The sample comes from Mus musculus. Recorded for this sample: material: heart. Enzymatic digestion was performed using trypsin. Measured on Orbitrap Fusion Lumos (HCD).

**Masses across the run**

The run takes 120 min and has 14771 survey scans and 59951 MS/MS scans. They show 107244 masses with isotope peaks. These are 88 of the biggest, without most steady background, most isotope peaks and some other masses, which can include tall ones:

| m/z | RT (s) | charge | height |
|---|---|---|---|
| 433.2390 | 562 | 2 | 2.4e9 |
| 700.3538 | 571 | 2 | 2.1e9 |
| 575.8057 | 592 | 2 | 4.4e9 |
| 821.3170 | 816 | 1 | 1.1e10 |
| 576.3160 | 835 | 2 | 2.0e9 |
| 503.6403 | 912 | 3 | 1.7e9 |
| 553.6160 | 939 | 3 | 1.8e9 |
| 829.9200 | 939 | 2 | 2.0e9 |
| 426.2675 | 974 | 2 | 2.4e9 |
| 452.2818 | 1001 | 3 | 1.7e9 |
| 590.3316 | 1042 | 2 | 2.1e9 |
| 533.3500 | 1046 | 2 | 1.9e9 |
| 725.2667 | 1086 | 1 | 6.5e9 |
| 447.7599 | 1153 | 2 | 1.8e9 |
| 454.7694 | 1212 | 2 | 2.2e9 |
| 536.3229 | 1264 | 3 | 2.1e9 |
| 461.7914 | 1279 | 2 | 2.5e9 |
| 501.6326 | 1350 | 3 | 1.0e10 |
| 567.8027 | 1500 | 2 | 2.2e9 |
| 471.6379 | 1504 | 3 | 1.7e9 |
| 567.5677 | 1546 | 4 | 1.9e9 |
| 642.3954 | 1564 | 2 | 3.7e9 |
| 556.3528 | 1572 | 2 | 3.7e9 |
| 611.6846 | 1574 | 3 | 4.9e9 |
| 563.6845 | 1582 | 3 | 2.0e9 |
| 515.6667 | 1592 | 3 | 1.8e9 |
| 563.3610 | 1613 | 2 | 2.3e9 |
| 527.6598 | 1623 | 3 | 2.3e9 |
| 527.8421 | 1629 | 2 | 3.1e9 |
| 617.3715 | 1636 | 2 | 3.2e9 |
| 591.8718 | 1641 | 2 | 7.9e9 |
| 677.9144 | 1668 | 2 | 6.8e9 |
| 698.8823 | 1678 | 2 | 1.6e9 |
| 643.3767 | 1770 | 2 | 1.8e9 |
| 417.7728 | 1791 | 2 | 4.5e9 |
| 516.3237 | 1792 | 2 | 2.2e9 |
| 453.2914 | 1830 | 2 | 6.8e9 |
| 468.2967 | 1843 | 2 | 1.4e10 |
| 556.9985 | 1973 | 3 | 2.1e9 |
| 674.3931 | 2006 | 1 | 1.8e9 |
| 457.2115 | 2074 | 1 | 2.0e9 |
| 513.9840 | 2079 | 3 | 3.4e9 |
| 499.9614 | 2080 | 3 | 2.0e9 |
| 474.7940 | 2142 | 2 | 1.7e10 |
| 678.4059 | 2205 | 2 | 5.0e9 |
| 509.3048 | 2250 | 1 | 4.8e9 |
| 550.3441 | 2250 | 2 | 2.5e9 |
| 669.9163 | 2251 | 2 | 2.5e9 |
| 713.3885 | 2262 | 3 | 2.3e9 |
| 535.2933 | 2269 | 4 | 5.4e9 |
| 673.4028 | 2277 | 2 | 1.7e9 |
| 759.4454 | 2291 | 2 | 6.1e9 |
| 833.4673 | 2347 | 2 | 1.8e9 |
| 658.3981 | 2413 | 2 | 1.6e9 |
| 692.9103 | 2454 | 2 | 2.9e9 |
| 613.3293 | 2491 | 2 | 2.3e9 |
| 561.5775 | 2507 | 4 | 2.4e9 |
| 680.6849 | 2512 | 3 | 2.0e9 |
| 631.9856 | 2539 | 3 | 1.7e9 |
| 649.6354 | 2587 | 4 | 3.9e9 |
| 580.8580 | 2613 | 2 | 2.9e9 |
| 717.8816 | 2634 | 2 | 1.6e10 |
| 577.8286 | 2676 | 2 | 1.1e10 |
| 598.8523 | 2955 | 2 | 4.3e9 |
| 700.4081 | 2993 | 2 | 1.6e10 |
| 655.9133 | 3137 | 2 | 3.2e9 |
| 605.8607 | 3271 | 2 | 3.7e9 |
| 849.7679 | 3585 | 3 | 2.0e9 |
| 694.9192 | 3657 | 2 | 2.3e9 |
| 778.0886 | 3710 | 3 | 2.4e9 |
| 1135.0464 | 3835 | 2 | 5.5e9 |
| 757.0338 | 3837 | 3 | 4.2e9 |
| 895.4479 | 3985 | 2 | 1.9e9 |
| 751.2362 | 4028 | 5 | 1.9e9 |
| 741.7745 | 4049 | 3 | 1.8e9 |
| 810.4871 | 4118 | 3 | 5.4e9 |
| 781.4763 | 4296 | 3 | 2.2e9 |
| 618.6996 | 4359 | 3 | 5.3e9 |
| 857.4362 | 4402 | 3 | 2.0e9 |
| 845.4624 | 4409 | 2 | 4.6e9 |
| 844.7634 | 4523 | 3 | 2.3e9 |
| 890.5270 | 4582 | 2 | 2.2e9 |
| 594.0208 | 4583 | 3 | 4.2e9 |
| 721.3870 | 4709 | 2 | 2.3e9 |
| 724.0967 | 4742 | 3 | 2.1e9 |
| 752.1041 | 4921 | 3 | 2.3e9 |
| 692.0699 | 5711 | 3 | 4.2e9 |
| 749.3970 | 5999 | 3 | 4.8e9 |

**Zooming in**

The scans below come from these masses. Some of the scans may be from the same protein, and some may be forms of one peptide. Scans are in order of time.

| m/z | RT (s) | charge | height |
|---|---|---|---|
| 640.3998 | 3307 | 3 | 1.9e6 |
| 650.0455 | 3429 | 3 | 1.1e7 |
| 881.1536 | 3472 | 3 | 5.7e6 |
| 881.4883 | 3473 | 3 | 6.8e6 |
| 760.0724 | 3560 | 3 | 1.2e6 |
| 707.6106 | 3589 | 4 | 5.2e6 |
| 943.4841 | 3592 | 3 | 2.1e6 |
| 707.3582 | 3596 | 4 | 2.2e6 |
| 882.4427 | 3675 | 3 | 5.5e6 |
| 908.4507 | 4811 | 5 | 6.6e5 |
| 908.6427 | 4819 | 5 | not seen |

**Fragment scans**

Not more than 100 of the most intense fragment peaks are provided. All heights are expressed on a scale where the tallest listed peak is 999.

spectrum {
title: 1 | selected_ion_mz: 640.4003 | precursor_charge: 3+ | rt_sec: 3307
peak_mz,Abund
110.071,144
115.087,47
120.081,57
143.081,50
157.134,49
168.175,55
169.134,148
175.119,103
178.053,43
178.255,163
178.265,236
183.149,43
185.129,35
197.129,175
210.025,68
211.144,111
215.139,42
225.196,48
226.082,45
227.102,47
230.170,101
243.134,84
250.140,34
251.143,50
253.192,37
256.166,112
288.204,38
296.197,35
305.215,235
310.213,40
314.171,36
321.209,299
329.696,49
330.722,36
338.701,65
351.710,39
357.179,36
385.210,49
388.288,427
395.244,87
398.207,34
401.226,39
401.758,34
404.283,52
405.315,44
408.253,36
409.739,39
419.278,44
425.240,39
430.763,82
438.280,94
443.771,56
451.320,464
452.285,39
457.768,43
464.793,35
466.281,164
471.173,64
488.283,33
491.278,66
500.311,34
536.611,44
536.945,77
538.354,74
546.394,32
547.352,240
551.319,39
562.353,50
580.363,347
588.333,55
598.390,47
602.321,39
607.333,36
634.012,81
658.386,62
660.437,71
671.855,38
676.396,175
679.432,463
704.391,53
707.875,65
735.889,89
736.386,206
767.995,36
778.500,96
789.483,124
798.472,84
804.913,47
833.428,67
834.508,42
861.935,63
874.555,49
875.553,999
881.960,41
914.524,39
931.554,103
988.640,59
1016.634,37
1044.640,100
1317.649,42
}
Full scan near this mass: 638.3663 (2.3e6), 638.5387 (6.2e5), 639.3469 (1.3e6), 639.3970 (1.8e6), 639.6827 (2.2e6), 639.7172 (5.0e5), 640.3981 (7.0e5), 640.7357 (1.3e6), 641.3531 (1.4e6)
Sequences that fit:
1. AALENK[TMTpro]LPVVEK[TMTpro], probability 0.99
Ions assigned:
115.087,a2
143.081,b2
256.166,b3
296.197,int(PVV)
305.215,cleaved tag
310.213,int(LPV)
314.171,int(ALE)
357.179,int(LEN)
385.210,b4
425.240,int(PVVE)
438.280,y5^2
451.320,y1
457.768,b6-NH3^2
466.281,b6^2
562.353,y2-H2O
580.363,y2
658.386,int(ENK[TMTpro]-H2O)
660.437,int(NK[TMTpro]L)
676.396,int(ENK[TMTpro])
679.432,y3
767.995,y8^2
778.500,y4
789.483,int(LENK[TMTpro])
875.553,y5
914.524,b6-NH3
931.554,b6
988.640,y6
1044.640,b7

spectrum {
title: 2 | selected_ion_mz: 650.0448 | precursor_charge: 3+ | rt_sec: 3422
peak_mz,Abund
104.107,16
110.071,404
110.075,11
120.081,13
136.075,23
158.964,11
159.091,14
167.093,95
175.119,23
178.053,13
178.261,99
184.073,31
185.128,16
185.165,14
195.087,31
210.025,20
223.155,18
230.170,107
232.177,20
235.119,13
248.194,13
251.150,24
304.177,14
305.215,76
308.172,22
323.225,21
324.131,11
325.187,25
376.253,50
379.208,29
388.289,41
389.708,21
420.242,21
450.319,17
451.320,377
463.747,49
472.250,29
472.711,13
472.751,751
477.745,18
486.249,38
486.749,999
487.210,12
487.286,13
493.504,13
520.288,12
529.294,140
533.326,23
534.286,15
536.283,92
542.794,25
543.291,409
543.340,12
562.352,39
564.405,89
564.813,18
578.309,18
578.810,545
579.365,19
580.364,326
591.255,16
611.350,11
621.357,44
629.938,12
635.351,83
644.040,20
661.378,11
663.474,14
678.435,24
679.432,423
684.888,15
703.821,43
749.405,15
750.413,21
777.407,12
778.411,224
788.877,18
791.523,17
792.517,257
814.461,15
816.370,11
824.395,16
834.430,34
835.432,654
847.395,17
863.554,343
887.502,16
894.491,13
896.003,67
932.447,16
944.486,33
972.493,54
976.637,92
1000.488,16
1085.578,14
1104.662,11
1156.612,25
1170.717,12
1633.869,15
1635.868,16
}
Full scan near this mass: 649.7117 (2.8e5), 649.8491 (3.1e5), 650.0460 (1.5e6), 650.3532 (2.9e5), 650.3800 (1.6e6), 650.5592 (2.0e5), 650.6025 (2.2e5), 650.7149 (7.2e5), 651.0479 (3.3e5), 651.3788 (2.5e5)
Sequences that fit:
1. [TMTpro]-AC[Carbamidomethyl]LEGHLAIVEK[TMTpro], probability 0.99
Ions assigned:
110.071,Imm-H
167.093,int(GH-CO)
185.128,int(LA)
195.087,int(GH)
223.155,int(HL-CO)
251.150,int(HL)
305.215,cleaved tag
308.172,int(GHL)
324.131,int(EGH)
376.253,b1
379.208,int(GHLA)
451.320,y1
477.745,b6-H2O^2
486.749,b6^2
534.286,b7-H2O^2
536.283,b2
543.291,b7^2
562.352,y2-H2O
578.810,b8^2
580.364,y2
635.351,b9^2
644.040,precursor-H2O^3
679.432,y3
684.888,b10^2
749.405,b11^2
750.413,a4
778.411,b4
792.517,y4
835.432,b5
863.554,y5
972.493,b6
976.637,y6
1085.578,b7
1156.612,b8
1170.717,y8

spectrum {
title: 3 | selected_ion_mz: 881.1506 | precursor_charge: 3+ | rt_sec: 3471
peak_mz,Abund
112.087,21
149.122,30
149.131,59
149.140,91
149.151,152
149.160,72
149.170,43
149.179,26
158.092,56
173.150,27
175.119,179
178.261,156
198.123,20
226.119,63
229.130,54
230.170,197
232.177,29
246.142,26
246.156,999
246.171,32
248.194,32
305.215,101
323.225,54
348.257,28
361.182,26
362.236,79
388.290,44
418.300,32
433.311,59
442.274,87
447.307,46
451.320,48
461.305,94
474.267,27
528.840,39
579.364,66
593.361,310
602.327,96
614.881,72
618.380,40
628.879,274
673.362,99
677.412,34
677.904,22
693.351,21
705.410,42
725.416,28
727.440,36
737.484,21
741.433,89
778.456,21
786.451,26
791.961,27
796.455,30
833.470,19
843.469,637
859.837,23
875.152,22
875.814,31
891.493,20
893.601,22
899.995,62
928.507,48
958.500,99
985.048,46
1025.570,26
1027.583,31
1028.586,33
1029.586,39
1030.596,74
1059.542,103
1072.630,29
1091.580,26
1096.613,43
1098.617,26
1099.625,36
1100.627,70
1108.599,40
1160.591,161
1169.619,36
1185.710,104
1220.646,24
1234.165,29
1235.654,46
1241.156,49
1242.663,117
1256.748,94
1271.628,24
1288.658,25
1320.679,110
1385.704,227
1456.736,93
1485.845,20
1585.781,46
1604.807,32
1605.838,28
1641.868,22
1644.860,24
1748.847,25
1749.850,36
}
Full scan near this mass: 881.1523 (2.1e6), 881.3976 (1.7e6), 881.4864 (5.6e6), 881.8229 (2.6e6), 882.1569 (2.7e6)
Sequences that fit:
1. [TMTpro]-GVK[TMTpro]YEAPQTTDGLAGALDAR, probability 0.99
Ions assigned:
112.087,Imm-R-NH3
158.092,y1-NH3
175.119,y1
198.123,int(PQ-CO)
226.119,int(PQ)
229.130,y2-NH3
246.156,y2
305.215,cleaved tag
361.182,y3
362.236,b1
433.311,a2
447.307,b3^2
461.305,b2
474.267,y4
528.840,b4^2
593.361,b5^2
602.327,y6
628.879,b6^2
673.362,y7
693.351,y14^2
725.416,int(K[TMTpro]YE)
741.433,b8^2
786.451,y8
791.961,b9^2
796.455,int(K[TMTpro]YEA)
833.470,b10-H2O^2
843.469,y9
875.152,precursor-H2O^3
893.601,b3
899.995,b11^2
928.507,b12^2
958.500,y10
985.048,b13^2
1059.542,y11
1160.591,y12
1185.710,b5
1234.165,b19^2
1256.748,b6
1271.628,y13-NH3
1288.658,y13
1385.704,y14
1456.736,y15
1585.781,y16
1748.847,y17
1749.850,y17 iso1

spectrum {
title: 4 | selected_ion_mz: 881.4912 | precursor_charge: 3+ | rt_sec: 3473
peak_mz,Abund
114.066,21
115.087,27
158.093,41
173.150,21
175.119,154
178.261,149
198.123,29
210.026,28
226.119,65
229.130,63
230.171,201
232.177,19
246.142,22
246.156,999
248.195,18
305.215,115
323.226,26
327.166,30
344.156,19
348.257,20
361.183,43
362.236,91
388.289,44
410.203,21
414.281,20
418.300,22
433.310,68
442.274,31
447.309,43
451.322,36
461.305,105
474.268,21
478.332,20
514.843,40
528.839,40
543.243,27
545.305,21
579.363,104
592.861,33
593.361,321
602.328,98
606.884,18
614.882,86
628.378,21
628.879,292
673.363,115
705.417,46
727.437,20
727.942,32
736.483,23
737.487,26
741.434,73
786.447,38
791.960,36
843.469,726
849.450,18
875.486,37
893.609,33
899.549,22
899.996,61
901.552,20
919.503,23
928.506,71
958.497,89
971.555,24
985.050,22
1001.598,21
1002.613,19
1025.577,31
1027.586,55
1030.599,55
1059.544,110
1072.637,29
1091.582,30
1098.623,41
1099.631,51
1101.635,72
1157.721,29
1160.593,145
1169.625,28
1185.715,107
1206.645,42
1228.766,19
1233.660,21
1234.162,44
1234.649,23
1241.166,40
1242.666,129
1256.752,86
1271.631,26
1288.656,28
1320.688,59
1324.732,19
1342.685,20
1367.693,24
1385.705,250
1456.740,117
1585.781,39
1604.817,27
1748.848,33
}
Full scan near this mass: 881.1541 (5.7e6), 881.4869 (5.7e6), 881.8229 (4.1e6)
Sequences that fit:
1. [TMTpro]-GVK[TMTpro]YEAPQTTDGLAGALDAR at M+1, probability 0.99
Ions assigned:
158.093,y1-NH3
175.119,y1
198.123,int(PQ-CO)
226.119,int(PQ)
229.130,y2-NH3
246.156,y2
305.215,cleaved tag
327.166,int(PQT)
344.156,y3-NH3
361.183,y3
362.236,b1
433.310,a2
447.309,b3^2
461.305,b2
474.268,y4
528.839,b4^2
543.243,int(PQTTD)
545.305,y5
593.361,b5^2
602.328,y6
628.879,b6^2
673.363,y7
741.434,b8^2
786.447,y8
791.960,b9^2
843.469,y9
875.486,precursor-NH3^3
893.609,b3
899.996,b11^2
919.503,b12-H2O^2
928.506,b12^2
958.497,y10
985.050,b13^2
1059.544,y11
1157.721,a5
1160.593,y12
1185.715,b5
1234.162,b19^2
1256.752,b6
1271.631,y13-NH3
1288.656,y13
1367.693,y14-H2O
1385.705,y14
1456.740,y15
1585.781,y16
1748.848,y17

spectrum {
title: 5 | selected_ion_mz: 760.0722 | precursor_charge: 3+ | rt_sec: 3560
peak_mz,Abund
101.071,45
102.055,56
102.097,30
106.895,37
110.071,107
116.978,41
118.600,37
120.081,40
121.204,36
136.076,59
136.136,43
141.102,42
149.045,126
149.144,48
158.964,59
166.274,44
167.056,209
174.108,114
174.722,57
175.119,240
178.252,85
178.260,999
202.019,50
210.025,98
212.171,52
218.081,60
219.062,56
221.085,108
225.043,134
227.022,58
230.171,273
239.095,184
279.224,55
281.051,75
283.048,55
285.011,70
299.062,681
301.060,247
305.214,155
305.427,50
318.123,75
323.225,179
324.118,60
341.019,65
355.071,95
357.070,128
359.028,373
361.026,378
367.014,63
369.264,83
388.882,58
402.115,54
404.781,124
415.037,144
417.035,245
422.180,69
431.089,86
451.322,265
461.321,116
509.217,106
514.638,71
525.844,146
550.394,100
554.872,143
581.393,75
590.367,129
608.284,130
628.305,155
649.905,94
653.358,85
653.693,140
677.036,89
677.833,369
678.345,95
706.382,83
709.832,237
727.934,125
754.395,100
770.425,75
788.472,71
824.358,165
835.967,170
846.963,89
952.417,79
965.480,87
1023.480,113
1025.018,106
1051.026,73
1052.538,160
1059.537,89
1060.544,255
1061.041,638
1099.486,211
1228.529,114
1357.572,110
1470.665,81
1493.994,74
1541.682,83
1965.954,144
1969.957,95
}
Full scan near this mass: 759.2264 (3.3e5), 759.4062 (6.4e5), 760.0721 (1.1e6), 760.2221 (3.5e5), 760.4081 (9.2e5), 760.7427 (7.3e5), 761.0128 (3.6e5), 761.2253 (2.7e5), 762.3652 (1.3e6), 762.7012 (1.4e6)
Sequences that fit:
1. [TMTpro]-K[TMTpro]ALEEFQSEVSSC[Carbamidomethyl]R, probability 0.99
Ions assigned:
101.071,Imm-Q
102.055,Imm-E
120.081,Imm-F
175.119,y1
305.214,cleaved tag
318.123,y2-NH3
369.264,b1^2
404.781,b2^2
422.180,y3
461.321,b3^2
509.217,y4
525.844,b4^2
590.367,b5^2
608.284,y5
727.934,b7^2
754.395,precursor-NH3^3
824.358,y7
835.967,b9^2
952.417,y8
1099.486,y9
1228.529,y10
1357.572,y11
1470.665,y12
1541.682,y13

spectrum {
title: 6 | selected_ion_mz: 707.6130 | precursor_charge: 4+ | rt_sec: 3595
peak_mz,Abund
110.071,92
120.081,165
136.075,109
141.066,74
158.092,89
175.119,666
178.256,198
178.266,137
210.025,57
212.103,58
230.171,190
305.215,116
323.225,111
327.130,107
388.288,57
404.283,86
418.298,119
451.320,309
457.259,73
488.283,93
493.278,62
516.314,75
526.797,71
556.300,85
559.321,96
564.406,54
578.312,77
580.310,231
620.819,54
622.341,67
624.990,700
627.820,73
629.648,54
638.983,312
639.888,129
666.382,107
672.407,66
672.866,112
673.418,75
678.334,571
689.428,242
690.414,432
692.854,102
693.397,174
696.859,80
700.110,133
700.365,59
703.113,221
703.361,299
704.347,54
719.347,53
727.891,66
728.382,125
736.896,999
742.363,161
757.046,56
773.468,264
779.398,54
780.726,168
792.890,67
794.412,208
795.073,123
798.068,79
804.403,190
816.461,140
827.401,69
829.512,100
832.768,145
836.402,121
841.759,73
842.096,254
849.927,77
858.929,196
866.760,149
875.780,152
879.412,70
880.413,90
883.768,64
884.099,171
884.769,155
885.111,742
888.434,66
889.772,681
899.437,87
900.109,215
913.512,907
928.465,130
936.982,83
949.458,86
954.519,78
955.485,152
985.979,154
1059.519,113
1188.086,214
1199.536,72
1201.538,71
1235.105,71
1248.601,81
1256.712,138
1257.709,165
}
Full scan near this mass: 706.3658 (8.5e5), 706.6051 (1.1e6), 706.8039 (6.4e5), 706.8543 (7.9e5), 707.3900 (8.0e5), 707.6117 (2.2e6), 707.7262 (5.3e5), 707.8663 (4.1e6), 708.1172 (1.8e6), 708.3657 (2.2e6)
Sequences that fit:
1. [TMTpro]-MGSIFDREDQTSSRPGSLAALER, probability 0.99
Ions assigned:
120.081,Imm-F
158.092,y1-NH3
175.119,y1
305.215,cleaved tag
457.259,y9^2
488.283,y4
493.278,b2
526.797,y10-NH3^2
556.300,b7^2
559.321,y5
580.310,b3
620.819,b8^2
622.341,y12^2
624.990,y17^3
638.983,b14^3
672.407,y6
672.866,y13^2
678.334,b9^2
693.397,b4
703.113,precursor-H2O^4
703.361,precursor-NH3^4
719.347,b17^3
727.891,y14-H2O^2
728.382,y14-NH3^2
736.896,y14^2
742.363,b10^2
757.046,b18^3
780.726,b19^3
792.890,b11^2
794.412,y15^2
798.068,y22^3
804.403,b20^3
816.461,y8
827.401,b12-H2O^2
836.402,b12^2
842.096,b21^3
849.927,y16-H2O^2
858.929,y16^2
885.111,b22^3
913.512,y9
928.465,y17-NH3^2
936.982,y17^2
949.458,b14-NH3^2
955.485,b6
985.979,y18-NH3^2
1059.519,y19-NH3^2
1188.086,y22-NH3^2

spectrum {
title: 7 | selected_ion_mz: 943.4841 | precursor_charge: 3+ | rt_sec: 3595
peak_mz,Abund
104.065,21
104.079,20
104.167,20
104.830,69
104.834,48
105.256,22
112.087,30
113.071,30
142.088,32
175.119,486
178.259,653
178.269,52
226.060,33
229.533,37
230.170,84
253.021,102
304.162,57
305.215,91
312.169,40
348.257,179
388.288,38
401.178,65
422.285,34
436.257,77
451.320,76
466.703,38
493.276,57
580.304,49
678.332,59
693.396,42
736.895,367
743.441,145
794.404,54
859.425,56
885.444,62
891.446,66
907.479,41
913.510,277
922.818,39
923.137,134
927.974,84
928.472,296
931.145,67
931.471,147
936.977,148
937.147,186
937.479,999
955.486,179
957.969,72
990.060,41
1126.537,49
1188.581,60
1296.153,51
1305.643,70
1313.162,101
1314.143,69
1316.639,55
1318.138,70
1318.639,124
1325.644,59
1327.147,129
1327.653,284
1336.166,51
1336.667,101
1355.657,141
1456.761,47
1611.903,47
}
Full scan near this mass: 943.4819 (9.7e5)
Sequences that fit:
1. [TMTpro]-MGSIFDREDQTSSRPGSLAALER at M+1, probability 0.90
Ions assigned:
112.087,Imm-R-NH3
175.119,y1
304.162,y2
305.215,cleaved tag
401.178,int(DRE)
436.257,b1
493.276,b2
580.304,b3
678.332,b9^2
693.396,b4
736.895,y14^2
794.404,y15^2
913.510,y9
927.974,y17-H2O^2
928.472,y17-NH3^2
936.977,y17^2
937.147,precursor-H2O^3
937.479,precursor-NH3^3
955.486,b6
957.969,b14^2
1318.639,b22-NH3^2
1355.657,b9

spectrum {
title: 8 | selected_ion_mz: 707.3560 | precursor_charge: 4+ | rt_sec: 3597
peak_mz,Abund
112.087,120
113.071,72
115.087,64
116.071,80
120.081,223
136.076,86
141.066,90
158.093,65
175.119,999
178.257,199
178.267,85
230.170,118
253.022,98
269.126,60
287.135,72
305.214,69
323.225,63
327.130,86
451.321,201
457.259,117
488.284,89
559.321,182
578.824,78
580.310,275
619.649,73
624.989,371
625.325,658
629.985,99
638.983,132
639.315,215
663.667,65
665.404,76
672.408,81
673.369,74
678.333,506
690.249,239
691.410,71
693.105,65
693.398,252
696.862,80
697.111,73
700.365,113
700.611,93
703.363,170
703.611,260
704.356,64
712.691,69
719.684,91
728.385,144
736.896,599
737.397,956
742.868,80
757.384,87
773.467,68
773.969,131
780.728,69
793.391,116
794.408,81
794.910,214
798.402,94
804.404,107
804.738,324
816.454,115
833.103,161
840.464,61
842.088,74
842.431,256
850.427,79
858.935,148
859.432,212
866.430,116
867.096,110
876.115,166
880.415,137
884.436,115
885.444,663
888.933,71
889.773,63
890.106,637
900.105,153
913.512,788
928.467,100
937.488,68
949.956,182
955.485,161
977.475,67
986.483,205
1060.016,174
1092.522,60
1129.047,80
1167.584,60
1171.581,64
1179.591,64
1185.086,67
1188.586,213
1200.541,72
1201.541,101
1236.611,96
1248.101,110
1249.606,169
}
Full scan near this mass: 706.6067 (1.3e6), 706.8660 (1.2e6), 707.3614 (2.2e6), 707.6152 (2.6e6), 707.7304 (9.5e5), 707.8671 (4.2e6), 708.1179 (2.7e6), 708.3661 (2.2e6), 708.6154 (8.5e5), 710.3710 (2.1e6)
Sequences that fit: not identified

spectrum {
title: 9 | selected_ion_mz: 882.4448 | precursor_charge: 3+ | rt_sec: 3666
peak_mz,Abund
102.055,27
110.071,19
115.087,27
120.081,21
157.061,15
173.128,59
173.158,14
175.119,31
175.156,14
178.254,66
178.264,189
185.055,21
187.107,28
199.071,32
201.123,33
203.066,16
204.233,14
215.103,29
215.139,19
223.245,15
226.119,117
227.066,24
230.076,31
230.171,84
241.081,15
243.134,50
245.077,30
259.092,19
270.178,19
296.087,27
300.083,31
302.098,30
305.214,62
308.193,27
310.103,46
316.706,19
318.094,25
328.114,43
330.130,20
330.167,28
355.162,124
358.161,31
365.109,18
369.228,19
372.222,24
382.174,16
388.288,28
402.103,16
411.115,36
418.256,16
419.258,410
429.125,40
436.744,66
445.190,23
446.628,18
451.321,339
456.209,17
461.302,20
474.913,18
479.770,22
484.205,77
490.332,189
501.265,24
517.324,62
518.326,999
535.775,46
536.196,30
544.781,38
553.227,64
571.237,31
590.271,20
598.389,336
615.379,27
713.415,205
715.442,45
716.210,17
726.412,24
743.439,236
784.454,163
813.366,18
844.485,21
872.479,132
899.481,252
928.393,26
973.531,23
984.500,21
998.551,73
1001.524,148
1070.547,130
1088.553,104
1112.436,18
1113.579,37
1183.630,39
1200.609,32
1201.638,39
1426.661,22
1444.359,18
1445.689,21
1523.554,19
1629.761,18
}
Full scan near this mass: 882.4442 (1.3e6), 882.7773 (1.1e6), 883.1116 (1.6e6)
Sequences that fit:
1. [TMTpro]-NVPQEESLEDSDVDADFK[TMTpro], probability 0.99
Ions assigned:
102.055,Imm-E
120.081,Imm-F
173.128,int(SL-CO)
185.055,int(DS-H2O)
187.107,int(DV-CO)
201.123,int(SL)
203.066,int(DS)
215.103,int(DV)
215.139,int(LE-CO)
226.119,int(PQ)
227.066,int(ED-H2O)
241.081,int(EE-H2O)
243.134,int(LE)
245.077,int(ED)
259.092,int(EE)
300.083,int(DSD-H2O)
302.098,int(DAD)
305.214,cleaved tag
318.094,int(DSD)
330.130,int(DVD)
330.167,int(ESL)
355.162,int(PQE)
358.161,int(LED)
419.258,b1
445.190,int(SLED)
451.321,y1
484.205,int(PQEE)
490.332,a2
518.326,b2
571.237,int(PQEES)
598.389,y2
615.379,b3
713.415,y3
715.442,a4
726.412,b4-NH3
743.439,b4
784.454,y4
844.485,a5
872.479,b5
899.481,y5
973.531,a6
984.500,b6-NH3
998.551,y6
1001.524,b6
1070.547,b7-H2O
1088.553,b7
1113.579,y7
1183.630,b8-H2O
1200.609,y8
1201.638,b8
1426.661,y10-H2O
1629.761,b12-H2O

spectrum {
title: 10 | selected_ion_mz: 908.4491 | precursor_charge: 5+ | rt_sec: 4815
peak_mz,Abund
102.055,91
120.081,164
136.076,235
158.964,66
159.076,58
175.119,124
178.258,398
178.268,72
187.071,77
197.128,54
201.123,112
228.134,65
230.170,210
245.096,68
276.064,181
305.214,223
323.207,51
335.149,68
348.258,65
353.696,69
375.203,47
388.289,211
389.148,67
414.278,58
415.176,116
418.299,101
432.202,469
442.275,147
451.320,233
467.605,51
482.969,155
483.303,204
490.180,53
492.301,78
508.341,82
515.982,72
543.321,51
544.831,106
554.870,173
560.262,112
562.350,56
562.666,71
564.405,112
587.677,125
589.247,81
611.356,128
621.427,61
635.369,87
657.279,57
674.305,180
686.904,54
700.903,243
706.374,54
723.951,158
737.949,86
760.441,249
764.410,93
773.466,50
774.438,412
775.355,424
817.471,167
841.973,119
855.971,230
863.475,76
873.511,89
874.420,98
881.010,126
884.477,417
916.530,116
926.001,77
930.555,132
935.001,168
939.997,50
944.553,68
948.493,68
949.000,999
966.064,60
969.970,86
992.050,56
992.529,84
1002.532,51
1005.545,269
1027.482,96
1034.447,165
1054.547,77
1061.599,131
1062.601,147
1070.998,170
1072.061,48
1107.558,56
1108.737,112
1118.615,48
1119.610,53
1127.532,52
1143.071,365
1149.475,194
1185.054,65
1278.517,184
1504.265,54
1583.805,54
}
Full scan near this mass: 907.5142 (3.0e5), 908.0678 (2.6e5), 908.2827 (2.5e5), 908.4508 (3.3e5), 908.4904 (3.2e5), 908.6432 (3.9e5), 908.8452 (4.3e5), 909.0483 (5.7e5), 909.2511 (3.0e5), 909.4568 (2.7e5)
Sequences that fit:
1. [TMTpro]-HTYLLRPSQFYGELC[Carbamidomethyl]DLSDK[TMTpro]EVEDC[Carbamidomethyl]VTNQPC[Carbamidomethyl]R, probability 0.99
Ions assigned:
102.055,Imm-E
120.081,Imm-F
136.076,Imm-Y
159.076,int(GE-CO)
175.119,y1
187.071,int(GE)
201.123,int(LS)
276.064,int(C[Carbamidomethyl]D)
305.214,cleaved tag
335.149,y2
353.696,b3^2
389.148,int(LC[Carbamidomethyl]D)
414.278,a1
415.176,y3-NH3
432.202,y3
442.275,b1
467.605,b9^3
543.321,b2
544.831,b6^2
560.262,y4
562.350,int(K[TMTpro]E)
635.369,int(SDK[TMTpro])
657.279,y5-NH3
674.305,y5
700.903,b9^2
764.410,int(SDK[TMTpro]E)
774.438,b10^2
775.355,y6
855.971,b11^2
874.420,y7
884.477,b12^2
939.997,b13-H2O^2
949.000,b13^2
969.970,y13^2
1005.545,b14^2
1027.482,y14^2
1034.447,y8
1054.547,b21^3
1070.998,y15^2
1127.532,y16^2
1143.071,b16^2
1149.475,y9
1185.054,y17^2
1278.517,y10
Probable second peptide in the scan: [TMTpro]-IQDVGLMPM[Oxidation]GGMVPGPVSAAAPASEAAEEEDVPK[TMTpro]QK[TMTpro] (5+, m/z 907.88): y1 451.320, b5 817.471, b6 930.555, b7 1061.599, y4 1108.737

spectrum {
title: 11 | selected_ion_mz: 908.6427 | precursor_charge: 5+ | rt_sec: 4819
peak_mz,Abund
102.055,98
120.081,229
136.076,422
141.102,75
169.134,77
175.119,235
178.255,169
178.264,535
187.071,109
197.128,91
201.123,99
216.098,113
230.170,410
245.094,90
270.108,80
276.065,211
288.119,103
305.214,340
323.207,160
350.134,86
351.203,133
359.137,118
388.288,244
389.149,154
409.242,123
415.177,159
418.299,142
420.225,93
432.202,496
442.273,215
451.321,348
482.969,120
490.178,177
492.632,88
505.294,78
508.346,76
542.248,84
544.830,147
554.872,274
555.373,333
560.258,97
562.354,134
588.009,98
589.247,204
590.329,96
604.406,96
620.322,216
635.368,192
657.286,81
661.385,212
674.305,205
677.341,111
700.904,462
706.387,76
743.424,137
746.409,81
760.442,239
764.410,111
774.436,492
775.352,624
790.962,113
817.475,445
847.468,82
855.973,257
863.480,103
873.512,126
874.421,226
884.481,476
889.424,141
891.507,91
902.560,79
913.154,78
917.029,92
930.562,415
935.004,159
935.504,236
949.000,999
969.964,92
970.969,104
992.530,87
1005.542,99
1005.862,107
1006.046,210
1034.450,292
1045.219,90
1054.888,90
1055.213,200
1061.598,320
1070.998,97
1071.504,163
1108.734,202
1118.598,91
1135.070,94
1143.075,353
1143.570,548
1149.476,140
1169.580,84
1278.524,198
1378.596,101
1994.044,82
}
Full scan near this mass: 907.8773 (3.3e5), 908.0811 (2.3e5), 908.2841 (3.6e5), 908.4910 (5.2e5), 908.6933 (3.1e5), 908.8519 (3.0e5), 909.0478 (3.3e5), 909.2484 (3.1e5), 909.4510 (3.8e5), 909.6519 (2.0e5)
Sequences that fit:
1. [TMTpro]-HTYLLRPSQFYGELC[Carbamidomethyl]DLSDK[TMTpro]EVEDC[Carbamidomethyl]VTNQPC[Carbamidomethyl]R at M+1, probability 0.90
Ions assigned:
102.055,Imm-E
120.081,Imm-F
136.076,Imm-Y
175.119,y1
305.214,cleaved tag
350.134,int(YGE)
389.149,int(LC[Carbamidomethyl]D)
415.177,y3-NH3
432.202,y3
442.273,b1
542.248,y4-H2O
544.830,b6^2
560.258,y4
635.368,int(SDK[TMTpro])
674.305,y5
700.904,b9^2
706.387,b3
764.410,int(SDK[TMTpro]E)
774.436,b10^2
775.352,y6
855.973,b11^2
874.421,y7
884.481,b12^2
949.000,b13^2
969.964,y13^2
1005.542,b14^2
1006.046,b14^2 iso1
1034.450,y8
1070.998,y15^2
1071.504,y15^2 iso1
1143.075,b16^2
1143.570,b16^2 iso1
1149.476,y9
1278.524,y10

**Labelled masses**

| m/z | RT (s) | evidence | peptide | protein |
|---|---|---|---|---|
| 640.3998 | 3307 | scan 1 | AALENK[TMTpro]LPVVEK[TMTpro] | Ankrd1 |
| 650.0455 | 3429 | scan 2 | [TMTpro]-AC[Carbamidomethyl]LEGHLAIVEK[TMTpro] | Ankrd1 |
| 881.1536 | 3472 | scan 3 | [TMTpro]-GVK[TMTpro]YEAPQTTDGLAGALDAR | Tom1 |
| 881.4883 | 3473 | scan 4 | [TMTpro]-GVK[TMTpro]YEAPQTTDGLAGALDAR at M+1 | Tom1 |
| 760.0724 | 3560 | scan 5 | [TMTpro]-K[TMTpro]ALEEFQSEVSSC[Carbamidomethyl]R | C8b |
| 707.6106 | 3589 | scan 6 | [TMTpro]-MGSIFDREDQTSSRPGSLAALER | Smtn |
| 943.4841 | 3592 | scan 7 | [TMTpro]-MGSIFDREDQTSSRPGSLAALER at M+1 | Smtn |
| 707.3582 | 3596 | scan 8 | no label | - |
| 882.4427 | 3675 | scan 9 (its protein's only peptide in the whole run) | [TMTpro]-NVPQEESLEDSDVDADFK[TMTpro] | Kpna3 (rests on one peptide) |
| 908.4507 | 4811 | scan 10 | [TMTpro]-HTYLLRPSQFYGELC[Carbamidomethyl]DLSDK[TMTpro]EVEDC[Carbamidomethyl]VTNQPC[Carbamidomethyl]R | C8b |
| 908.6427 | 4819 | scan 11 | [TMTpro]-HTYLLRPSQFYGELC[Carbamidomethyl]DLSDK[TMTpro]EVEDC[Carbamidomethyl]VTNQPC[Carbamidomethyl]R at M+1 | C8b |

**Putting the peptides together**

- Scans 1 and 2: 2 peptides of Ankyrin repeat domain-containing protein 1 (Ankrd1, Q9CR42). These scans cover residues 127-138 and 160-171 of its 319 residues.
- Scans 5, 10 and 11: 2 peptides of Complement component C8 beta chain (C8b, Q8BH35). These scans cover residues 85-116 and 490-503 of its 589 residues.